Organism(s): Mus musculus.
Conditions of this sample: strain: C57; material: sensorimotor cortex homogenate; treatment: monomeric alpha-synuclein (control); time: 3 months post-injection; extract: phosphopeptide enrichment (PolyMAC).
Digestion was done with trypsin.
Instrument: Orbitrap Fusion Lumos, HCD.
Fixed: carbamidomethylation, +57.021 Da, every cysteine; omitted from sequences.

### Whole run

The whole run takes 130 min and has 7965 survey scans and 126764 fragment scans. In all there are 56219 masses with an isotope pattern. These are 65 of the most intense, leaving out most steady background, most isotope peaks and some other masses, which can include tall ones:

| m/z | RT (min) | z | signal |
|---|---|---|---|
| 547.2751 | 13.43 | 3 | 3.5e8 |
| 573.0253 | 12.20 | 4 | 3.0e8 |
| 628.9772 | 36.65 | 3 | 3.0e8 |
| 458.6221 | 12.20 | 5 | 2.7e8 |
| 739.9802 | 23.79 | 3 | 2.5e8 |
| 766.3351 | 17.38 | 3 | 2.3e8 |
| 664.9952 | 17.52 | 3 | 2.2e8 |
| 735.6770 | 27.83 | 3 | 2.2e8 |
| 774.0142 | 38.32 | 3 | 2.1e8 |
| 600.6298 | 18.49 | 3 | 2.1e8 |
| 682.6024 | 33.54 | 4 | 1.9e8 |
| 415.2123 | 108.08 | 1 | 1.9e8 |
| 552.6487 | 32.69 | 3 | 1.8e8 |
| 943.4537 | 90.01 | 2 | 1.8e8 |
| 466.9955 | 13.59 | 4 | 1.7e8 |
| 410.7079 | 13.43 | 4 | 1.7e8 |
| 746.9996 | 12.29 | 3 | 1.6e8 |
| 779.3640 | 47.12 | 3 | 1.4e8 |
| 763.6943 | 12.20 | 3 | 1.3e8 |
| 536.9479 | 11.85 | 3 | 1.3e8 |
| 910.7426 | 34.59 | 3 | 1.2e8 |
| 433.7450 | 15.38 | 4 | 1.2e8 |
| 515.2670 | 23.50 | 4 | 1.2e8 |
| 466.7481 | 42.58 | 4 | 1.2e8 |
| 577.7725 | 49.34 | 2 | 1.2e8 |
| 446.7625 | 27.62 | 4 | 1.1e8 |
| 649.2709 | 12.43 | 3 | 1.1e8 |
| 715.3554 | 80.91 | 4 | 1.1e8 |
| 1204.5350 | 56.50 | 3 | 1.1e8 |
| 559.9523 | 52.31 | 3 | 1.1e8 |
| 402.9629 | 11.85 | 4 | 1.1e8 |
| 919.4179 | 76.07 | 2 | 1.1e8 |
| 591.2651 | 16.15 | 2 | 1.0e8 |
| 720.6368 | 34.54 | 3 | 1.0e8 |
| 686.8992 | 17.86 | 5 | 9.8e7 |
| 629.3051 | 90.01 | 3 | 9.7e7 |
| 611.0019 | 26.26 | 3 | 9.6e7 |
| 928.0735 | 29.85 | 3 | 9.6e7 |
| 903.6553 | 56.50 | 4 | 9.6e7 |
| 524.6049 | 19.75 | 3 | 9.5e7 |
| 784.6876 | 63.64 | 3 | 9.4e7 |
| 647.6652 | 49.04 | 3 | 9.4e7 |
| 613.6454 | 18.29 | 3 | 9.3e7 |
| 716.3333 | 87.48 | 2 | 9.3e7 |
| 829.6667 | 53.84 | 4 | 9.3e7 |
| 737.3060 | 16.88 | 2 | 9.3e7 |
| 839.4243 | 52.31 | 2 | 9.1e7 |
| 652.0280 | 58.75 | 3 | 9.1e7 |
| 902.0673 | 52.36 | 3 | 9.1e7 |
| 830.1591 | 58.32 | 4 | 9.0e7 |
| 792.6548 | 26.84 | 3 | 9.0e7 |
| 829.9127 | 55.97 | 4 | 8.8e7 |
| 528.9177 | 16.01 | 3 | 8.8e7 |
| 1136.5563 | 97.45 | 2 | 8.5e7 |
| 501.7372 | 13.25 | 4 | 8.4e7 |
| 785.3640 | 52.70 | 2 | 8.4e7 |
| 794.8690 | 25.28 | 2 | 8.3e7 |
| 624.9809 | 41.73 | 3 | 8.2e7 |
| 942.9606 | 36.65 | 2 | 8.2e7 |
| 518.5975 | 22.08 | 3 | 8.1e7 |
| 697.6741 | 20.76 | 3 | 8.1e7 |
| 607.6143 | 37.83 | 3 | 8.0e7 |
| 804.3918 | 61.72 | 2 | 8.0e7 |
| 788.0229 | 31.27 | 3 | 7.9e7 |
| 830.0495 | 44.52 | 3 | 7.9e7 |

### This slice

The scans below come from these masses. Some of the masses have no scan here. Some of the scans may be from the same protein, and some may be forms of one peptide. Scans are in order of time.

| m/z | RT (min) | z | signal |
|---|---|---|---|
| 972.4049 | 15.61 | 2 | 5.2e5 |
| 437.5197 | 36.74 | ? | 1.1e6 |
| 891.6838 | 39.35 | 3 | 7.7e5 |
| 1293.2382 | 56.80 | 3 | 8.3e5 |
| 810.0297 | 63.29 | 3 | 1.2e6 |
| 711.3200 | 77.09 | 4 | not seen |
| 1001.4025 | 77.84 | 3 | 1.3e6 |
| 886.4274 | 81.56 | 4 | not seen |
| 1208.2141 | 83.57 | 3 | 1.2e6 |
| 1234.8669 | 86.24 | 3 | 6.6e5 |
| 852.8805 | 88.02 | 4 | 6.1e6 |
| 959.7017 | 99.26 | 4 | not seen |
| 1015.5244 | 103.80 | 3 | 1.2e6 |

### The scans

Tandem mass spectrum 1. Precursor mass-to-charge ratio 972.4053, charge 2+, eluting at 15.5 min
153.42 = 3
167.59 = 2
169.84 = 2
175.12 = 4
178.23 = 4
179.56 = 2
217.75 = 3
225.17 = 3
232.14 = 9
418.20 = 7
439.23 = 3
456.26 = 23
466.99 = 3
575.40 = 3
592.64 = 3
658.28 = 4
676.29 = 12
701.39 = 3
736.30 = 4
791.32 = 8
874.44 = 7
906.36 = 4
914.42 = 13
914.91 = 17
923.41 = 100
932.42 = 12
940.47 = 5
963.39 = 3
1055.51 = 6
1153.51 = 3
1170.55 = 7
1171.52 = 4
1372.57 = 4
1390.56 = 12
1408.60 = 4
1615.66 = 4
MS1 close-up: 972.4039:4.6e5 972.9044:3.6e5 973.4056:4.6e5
ID: RIADS[Phospho]SVQTDDEEGEGR
Estimated probability: 0.30
Also possible: RIADSSVQT[Phospho]DDEEGEGR, probability 0.30; RIADSS[Phospho]VQTDDEEGEGR, probability 0.30
These differ only in where the modification sits.
Protein: Protein bassoon (Bsn, O88737)
Interpreted peaks (top candidate):
923.41	parent-H3PO4++
456.26	b4+
1390.56	y13-H3PO4+
676.29	y6+
232.14	y2+
791.32	y7+
418.20	y4+
1170.55	b11-H3PO4+
1055.51	b10-H3PO4+
940.47	b9-H3PO4+
906.36	y8+
175.12	y1+
658.28	y6-H2O+
439.23	b4-NH3+
963.39	parent-H2O++

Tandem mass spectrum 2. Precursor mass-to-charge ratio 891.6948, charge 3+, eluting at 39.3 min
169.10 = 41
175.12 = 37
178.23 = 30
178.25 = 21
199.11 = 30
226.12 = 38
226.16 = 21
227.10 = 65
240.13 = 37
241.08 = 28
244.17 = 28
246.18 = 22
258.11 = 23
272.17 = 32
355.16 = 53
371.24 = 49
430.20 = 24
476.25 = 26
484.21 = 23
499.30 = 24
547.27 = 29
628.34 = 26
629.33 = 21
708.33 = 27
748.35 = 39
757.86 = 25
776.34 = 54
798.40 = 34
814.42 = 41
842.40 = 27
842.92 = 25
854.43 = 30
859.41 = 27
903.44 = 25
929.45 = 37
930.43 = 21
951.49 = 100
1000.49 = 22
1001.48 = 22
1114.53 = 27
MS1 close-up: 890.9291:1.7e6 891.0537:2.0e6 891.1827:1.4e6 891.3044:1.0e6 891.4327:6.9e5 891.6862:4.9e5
ID: RSADCSVQT[Phospho]DDEDNADWEQPVR
Estimated probability: 0.80
Also possible: RSADCS[Phospho]VQTDDEDNADWEQPVR, probability 0.05
These differ only in where the modification sits.
Protein: Protein bassoon (Bsn, O88737)
Interpreted peaks (top candidate):
776.34	b7+
355.16	internal EQP
371.24	y3+
814.42	y6+
175.12	y1+
929.45	y7+
1114.53	y9+
628.34	y5+
430.20	b4+
499.30	y4+
1000.49	y8+

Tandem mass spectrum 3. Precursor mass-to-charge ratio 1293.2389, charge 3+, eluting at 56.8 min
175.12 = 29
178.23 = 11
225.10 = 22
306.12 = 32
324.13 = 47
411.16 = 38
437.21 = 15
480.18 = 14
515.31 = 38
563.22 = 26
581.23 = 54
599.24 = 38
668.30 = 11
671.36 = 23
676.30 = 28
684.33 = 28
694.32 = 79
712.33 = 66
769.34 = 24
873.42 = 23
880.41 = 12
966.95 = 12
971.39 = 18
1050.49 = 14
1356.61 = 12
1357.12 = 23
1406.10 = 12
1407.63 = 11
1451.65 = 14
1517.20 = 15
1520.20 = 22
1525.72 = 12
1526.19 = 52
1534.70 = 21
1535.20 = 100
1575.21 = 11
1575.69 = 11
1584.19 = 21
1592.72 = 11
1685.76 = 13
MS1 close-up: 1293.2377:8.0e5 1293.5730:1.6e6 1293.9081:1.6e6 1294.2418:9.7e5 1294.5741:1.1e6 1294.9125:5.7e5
ID: GEHSSTLPASTPSYTSGTSPTSLSSLEEDSDSS[Phospho]PSRR
Estimated probability: 0.80
Also possible: GEHSSTLPASTPSYTSGTSPTSLSSLEEDSDS[Phospho]SPSRR, probability 0.05
These differ only in where the modification sits.
Protein: Protein bassoon (Bsn, O88737)
Interpreted peaks (top candidate):
694.32	b7-H2O+
712.33	b7+
581.23	b6-H2O+
324.13	b3+
411.16	b4+
515.31	y4+
599.24	b6+
306.12	b3-H2O+
175.12	y1+
684.33	a7+
769.34	y6+
671.36	y6-H3PO4+
873.42	y8-H3PO4+
1357.12	y26-H3PO4++ M+1
225.10	internal HS
1534.70	y30-H3PO4++
971.39	y8+
437.21	y8-H3PO4++
480.18	b5-H2O+
1050.49	b11-H2O+
1356.61	y26-H3PO4++
880.41	b9+

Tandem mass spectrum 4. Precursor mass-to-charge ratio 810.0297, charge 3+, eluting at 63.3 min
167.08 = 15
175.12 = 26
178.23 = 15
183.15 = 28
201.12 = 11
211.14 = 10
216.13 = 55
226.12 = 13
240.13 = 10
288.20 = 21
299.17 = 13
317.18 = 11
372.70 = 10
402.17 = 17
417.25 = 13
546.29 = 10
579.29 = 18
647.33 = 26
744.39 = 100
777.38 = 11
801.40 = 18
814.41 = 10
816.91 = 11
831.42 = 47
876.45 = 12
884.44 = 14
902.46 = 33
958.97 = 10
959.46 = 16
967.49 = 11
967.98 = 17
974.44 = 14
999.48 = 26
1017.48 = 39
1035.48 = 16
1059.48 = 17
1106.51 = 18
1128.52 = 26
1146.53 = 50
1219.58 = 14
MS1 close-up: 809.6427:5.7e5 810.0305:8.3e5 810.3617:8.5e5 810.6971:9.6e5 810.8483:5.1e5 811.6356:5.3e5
ID: SKTPPS[Phospho]NLS[Phospho]PIEDASPTEELR
Estimated probability: 0.80
Also possible: SKT[Phospho]PPSNLS[Phospho]PIEDASPTEELR, probability 0.15
These differ only in where the modification sits.
Protein: Protein bassoon (Bsn, O88737)
Interpreted peaks (top candidate):
744.39	y6+
216.13	b2+
1146.53	y10+
831.42	y7+
1017.48	y9+
902.46	y8+
183.15	internal PI-CO
647.33	y5+
1128.52	y10-H2O+
999.48	y9-H2O+
175.12	y1+
288.20	y2+
884.44	y8-H2O+
974.44	b9-H3PO4+
417.25	y3+
299.17	b3-H2O+
777.38	parent-H3PO4+++
317.18	b3+
546.29	y4+
372.70	y6++
814.41	y7-NH3+
211.14	internal PI

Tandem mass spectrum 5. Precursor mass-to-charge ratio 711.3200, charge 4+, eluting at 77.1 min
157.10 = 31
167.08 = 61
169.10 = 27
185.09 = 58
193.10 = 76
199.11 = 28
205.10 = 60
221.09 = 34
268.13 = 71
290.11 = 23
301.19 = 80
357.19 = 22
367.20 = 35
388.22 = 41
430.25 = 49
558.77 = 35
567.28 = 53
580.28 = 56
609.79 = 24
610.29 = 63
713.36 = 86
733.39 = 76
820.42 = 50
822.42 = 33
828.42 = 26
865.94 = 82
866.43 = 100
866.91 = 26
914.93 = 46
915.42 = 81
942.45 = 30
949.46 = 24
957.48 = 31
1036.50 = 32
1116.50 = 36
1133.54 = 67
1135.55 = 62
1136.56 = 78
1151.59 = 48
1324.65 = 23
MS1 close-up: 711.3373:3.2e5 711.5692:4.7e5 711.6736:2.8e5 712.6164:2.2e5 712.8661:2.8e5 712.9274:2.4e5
ID: GYSYFTGSS[Phospho]PPLSPSTPSESPTFSPGK
Estimated probability: 0.30
Also possible: GYSYFTGSSPPLS[Phospho]PSTPSESPTFSPGK, probability 0.20; GYS[Phospho]YFTGSSPPLSPSTPSESPTFSPGK, probability 0.15; GYSY[Phospho]FTGSSPPLSPSTPSESPTFSPGK, probability 0.05
These differ only in where the modification sits.
Protein: Protein bassoon (Bsn, O88737), if the peptide is right
Interpreted peaks (top candidate):
301.19	y3+
733.39	y7+
193.10	a2+
1133.54	y11+
567.28	y11++
820.42	y8+
388.22	y4+
1116.50	y11-NH3+
367.20	y7++
558.77	y11-NH3++
221.09	b2+
1036.50	y10+
949.46	y9+
290.11	b3-H2O+

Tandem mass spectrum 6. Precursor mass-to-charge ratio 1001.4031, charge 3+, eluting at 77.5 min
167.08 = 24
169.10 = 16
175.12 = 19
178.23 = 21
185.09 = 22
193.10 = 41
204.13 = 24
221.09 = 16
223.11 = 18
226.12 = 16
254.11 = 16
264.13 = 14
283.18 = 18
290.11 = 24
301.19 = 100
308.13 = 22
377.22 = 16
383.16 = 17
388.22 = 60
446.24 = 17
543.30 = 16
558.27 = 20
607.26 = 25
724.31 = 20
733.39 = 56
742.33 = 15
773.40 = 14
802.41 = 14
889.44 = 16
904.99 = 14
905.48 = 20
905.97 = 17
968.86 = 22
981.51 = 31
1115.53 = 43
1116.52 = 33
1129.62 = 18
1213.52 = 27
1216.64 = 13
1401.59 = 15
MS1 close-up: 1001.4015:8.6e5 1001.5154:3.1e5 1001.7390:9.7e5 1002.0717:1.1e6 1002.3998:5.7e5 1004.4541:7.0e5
ID: GYSY[Phospho]FT[Phospho]GSSPPLSPSTPSES[Phospho]PTFSPGK
Estimated probability: 0.30
Also possible: GYSYFT[Phospho]GSSPPLS[Phospho]PSTPS[Phospho]ESPTFSPGK, probability 0.20; GYSYFT[Phospho]GSS[Phospho]PPLSPSTPS[Phospho]ESPTFSPGK, probability 0.15
These differ only in where the modification sits.
Protein: Protein bassoon (Bsn, O88737), if the peptide is right
Interpreted peaks (top candidate):
301.19	y3+
388.22	y4+
733.39	y7+
1115.53	y11-H3PO4+
193.10	a2+
1213.52	y11+
607.26	y11++
204.13	y2+
167.08	internal SP-H2O
290.11	b3-H2O+
185.09	internal SP
308.13	b3+
558.27	y11-H3PO4++
283.18	y3-H2O+
221.09	b2+
1401.59	y13+
802.41	y8-H3PO4+

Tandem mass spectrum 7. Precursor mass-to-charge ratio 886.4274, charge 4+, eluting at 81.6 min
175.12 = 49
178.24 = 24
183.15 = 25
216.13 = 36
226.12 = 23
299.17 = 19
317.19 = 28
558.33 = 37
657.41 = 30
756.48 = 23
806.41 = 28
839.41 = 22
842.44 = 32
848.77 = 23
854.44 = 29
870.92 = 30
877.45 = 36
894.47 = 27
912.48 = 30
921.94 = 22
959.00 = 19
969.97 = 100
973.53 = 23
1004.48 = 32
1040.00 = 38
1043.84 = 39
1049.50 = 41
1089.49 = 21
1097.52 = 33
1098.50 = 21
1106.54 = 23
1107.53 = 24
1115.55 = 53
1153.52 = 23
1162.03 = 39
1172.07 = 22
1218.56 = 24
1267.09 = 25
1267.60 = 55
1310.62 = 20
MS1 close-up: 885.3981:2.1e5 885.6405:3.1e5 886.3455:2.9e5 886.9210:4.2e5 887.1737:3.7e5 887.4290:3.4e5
ID: SKTPPSNLSPIEDAS[Phospho]PTEELRQAAEMEELHR
Estimated probability: 0.90
Also possible: none close
Protein: Protein bassoon (Bsn, O88737)
Interpreted peaks:
969.97	y16++
175.12	y1+
1162.03	y20-H3PO4++
1040.00	y18-H3PO4++
216.13	b2+
1097.52	y19-H3PO4++
1004.48	y17-H3PO4++
870.92	y14++
912.48	b9+
894.47	b9-H2O+
1310.62	y23-H3PO4++
299.17	b3-H2O+

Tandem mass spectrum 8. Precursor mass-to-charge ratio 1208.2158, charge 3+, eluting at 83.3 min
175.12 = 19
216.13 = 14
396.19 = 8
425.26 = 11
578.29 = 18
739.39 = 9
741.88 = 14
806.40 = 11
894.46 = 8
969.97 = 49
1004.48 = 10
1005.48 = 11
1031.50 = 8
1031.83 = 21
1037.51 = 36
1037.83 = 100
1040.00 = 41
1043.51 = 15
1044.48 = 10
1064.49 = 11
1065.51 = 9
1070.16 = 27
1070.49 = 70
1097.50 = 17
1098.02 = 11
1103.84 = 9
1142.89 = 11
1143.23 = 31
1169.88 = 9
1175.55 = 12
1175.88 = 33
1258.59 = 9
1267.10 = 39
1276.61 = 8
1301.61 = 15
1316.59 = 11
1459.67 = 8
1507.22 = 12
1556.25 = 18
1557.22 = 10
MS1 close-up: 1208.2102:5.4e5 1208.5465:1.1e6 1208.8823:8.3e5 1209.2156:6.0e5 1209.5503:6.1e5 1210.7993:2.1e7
ID: SKT[Phospho]PPSNLSPIEDAS[Phospho]PTEELRQAAEMEELHR
Estimated probability: 0.45
Also possible: SKTPPSNLS[Phospho]PIEDAS[Phospho]PTEELRQAAEMEELHR, probability 0.30; SKTPPS[Phospho]NLSPIEDAS[Phospho]PTEELRQAAEMEELHR, probability 0.10
These differ only in where the modification sits.
Protein: Protein bassoon (Bsn, O88737)
Interpreted peaks (top candidate):
969.97	y16++
1040.00	y18-H3PO4++
1267.10	y22-H3PO4++
1175.88	parent-H3PO4+++ M+1
175.12	y1+
216.13	b2+
741.88	y12++
1175.55	parent-H3PO4+++
806.40	y13++
425.26	y3+
1004.48	y17-H3PO4++
396.19	internal PPSN

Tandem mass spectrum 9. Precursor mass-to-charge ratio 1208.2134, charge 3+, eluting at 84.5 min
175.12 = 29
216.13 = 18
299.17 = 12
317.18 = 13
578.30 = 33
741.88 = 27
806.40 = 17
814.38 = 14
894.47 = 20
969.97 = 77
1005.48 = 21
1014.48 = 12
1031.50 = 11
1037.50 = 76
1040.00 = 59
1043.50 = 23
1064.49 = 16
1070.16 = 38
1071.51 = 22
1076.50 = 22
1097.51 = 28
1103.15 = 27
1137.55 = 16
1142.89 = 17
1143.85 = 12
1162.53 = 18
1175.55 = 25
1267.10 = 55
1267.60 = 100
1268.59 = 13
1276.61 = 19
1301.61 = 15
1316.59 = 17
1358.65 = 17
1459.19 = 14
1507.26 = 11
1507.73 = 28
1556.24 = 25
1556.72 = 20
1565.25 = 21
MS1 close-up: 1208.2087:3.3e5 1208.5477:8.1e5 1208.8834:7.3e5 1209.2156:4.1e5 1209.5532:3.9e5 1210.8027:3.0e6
Relative to scan 7, the neutral mass is about 79.94 Da heavier. Recurring here: scan 7's b2+, y1+ and y16++.
ID: SKTPPSNLS[Phospho]PIEDAS[Phospho]PTEELRQAAEMEELHR
Estimated probability: 0.70
Also possible: SKTPPS[Phospho]NLSPIEDAS[Phospho]PTEELRQAAEMEELHR, probability 0.15
These differ only in where the modification sits.
Protein: Protein bassoon (Bsn, O88737)
Interpreted peaks (top candidate):
1267.60	y22-H3PO4++ M+1
969.97	y16++
1040.00	y18-H3PO4++
1267.10	y22-H3PO4++
175.12	y1+
1097.51	y19-H3PO4++
741.88	y12++
1175.55	parent-H3PO4+++
894.47	b9-H3PO4+
216.13	b2+
806.40	y13++
814.38	y6+
317.18	b3+
299.17	b3-H2O+

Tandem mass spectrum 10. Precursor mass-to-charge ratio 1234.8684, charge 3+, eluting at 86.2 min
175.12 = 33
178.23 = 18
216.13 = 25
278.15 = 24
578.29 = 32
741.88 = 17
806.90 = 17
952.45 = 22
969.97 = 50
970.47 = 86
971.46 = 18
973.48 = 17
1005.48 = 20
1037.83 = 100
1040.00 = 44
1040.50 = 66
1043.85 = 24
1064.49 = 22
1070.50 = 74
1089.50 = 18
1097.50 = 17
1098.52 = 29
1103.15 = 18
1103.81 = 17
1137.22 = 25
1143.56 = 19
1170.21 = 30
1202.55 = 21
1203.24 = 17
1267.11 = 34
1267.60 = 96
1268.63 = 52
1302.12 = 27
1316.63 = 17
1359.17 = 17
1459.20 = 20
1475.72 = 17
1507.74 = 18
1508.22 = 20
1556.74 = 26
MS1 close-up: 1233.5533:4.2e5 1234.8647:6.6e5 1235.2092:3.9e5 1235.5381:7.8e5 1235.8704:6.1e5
ID: SKT[Phospho]PPSNLS[Phospho]PIEDAS[Phospho]PTEELRQAAEMEELHR
Estimated probability: 0.40
Also possible: SKTPPS[Phospho]NLS[Phospho]PIEDAS[Phospho]PTEELRQAAEMEELHR, probability 0.05; SKT[Phospho]PPS[Phospho]NLSPIEDAS[Phospho]PTEELRQAAEMEELHR, probability 0.05
These differ only in where the modification sits.
Protein: Protein bassoon (Bsn, O88737), if the peptide is right
Interpreted peaks (top candidate):
1267.60	y22-H3PO4++ M+1
970.47	y16++ M+1
1040.50	y18-H3PO4++ M+1
969.97	y16++
1040.00	y18-H3PO4++
1267.11	y22-H3PO4++
175.12	y1+
216.13	b2+
741.88	y12++
1097.50	y19-H3PO4++

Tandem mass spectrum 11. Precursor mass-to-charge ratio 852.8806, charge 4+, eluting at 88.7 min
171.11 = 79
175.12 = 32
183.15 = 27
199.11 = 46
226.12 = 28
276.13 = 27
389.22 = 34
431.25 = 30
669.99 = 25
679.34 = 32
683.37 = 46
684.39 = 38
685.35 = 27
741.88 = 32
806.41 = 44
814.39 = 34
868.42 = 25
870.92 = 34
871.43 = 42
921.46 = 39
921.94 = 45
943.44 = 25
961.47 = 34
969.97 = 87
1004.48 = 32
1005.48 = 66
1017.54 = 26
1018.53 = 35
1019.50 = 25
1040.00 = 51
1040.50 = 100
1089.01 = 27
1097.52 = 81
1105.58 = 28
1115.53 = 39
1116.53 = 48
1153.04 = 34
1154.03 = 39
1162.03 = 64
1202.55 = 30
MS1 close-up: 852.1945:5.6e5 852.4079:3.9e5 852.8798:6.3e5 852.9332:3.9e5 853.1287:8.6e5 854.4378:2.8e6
ID: TPPSNLS[Phospho]PIEDAS[Phospho]PTEELRQAAEMEELHR isolated at M+1
Estimated probability: 0.80
Also possible: TPPS[Phospho]NLSPIEDAS[Phospho]PTEELRQAAEMEELHR isolated at M+1, probability 0.15
These differ only in where the modification sits.
Protein: Protein bassoon (Bsn, O88737) (or a close relative)
Interpreted peaks (top candidate):
1040.50	y18-H3PO4++ M+1
969.97	y16++
1097.52	y19-H3PO4++
171.11	a2+
1162.03	y20-H3PO4++
1040.00	y18-H3PO4++
199.11	b2+
806.41	y13++
871.43	y14++ M+1
921.46	y15++
1018.53	b10-H3PO4+
961.47	y16-NH3++
870.92	y14++
814.39	y6+
679.34	b7-H3PO4+
175.12	y1+
1004.48	y17-H3PO4++
741.88	y12++
943.44	y7+

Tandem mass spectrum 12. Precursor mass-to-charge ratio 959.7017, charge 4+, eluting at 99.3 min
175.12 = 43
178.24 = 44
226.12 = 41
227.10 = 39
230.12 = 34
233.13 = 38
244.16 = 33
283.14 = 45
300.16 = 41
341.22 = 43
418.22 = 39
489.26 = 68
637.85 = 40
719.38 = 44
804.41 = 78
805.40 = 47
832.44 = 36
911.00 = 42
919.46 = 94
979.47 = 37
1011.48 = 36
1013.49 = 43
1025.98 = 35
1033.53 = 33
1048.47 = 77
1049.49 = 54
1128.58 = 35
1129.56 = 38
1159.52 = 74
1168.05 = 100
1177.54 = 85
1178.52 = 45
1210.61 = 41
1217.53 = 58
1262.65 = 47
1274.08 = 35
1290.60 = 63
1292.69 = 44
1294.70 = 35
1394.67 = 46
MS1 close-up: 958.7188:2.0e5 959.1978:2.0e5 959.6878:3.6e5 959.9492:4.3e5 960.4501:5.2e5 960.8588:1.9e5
ID: RRPHSLSITPEAFDS[Phospho]DEELGDILEEDDSLAWGR
Estimated probability: 0.30
Also possible: RRPHSLSIT[Phospho]PEAFDSDEELGDILEEDDSLAWGR, probability 0.30; RRPHSLS[Phospho]ITPEAFDSDEELGDILEEDDSLAWGR, probability 0.15; RRPHS[Phospho]LSITPEAFDSDEELGDILEEDDSLAWGR, probability 0.15
These differ only in where the modification sits.
Protein: Protein bassoon (Bsn, O88737)
Interpreted peaks (top candidate):
1168.05	b21-H3PO4++
804.41	y7+
1048.47	y9+
1159.52	b20++
489.26	y4+
1290.60	y11+
175.12	y1+
300.16	internal ELG
637.85	b11++
418.22	y3+

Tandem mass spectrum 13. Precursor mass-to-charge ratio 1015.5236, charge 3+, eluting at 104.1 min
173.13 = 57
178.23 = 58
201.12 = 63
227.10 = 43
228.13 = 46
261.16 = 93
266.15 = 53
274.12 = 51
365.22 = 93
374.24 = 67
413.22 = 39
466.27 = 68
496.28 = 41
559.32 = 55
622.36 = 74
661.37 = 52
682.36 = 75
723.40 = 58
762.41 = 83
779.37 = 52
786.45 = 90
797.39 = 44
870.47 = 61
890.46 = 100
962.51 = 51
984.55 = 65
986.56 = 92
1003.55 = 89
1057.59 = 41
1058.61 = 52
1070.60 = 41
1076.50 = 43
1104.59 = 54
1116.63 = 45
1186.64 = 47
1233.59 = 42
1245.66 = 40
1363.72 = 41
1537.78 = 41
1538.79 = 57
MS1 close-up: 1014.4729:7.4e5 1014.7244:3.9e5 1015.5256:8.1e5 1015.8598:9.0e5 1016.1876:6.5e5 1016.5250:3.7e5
ID: ASQPVAESTPAGLGAAVYEEILQTSQSIAR
Estimated probability: 0.60
Also possible: TVPPAVTGVTFLSGGQSEEEASINLNAINK isolated at M+1, probability 0.20
More than one sequence is compatible with the scan.
Protein: Protein bassoon (Bsn, O88737), if the peptide is right
Interpreted peaks (top candidate):
890.46	y8+
1003.55	y9+
762.41	y7+
1538.79	y13+ M+1
661.37	y6+
1116.63	y10+
1537.78	y13+
1245.66	y11+

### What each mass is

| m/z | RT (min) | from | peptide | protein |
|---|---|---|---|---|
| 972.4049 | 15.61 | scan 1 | RIADS[Phospho]SVQTDDEEGEGR (site uncertain) | Bsn |
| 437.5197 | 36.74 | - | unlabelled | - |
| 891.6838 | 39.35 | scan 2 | RSADCSVQT[Phospho]DDEDNADWEQPVR (site uncertain) | Bsn |
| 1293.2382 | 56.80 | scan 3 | GEHSSTLPASTPSYTSGTSPTSLSSLEEDSDSS[Phospho]PSRR (site uncertain) | Bsn |
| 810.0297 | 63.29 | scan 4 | SKTPPS[Phospho]NLS[Phospho]PIEDASPTEELR (site uncertain) | Bsn |
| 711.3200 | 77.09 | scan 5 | GYSYFTGSS[Phospho]PPLSPSTPSESPTFSPGK (only a guess) | Bsn, if the peptide is right |
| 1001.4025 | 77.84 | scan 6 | GYSY[Phospho]FT[Phospho]GSSPPLSPSTPSES[Phospho]PTFSPGK (only a guess) | Bsn, if the peptide is right |
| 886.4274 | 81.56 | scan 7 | SKTPPSNLSPIEDAS[Phospho]PTEELRQAAEMEELHR | Bsn |
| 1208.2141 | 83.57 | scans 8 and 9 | SKTPPSNLS[Phospho]PIEDAS[Phospho]PTEELRQAAEMEELHR (site uncertain) | Bsn |
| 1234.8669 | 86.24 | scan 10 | SKT[Phospho]PPSNLS[Phospho]PIEDAS[Phospho]PTEELRQAAEMEELHR (only a guess) | Bsn, if the peptide is right |
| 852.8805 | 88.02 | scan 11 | TPPSNLS[Phospho]PIEDAS[Phospho]PTEELRQAAEMEELHR isolated at M+1 (site uncertain) | Bsn (or a close relative) |
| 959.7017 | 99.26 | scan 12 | RRPHSLSITPEAFDS[Phospho]DEELGDILEEDDSLAWGR (site uncertain) | Bsn |
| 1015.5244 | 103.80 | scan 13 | ASQPVAESTPAGLGAAVYEEILQTSQSIAR (uncertain) | Bsn, if the peptide is right |

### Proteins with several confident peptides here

- Scans 1, 2, 3, 4, 7, 8, 9, 11 and 12: 7 peptides of Protein bassoon (Bsn, O88737). These scans cover residues 775-807, 987-1023, 1100-1130, 2587-2603 and 2614-2635 of its 3942 residues. 1 of the peptides could also come from a close relative. Scans 5, 6, 10 and 13 may belong here too.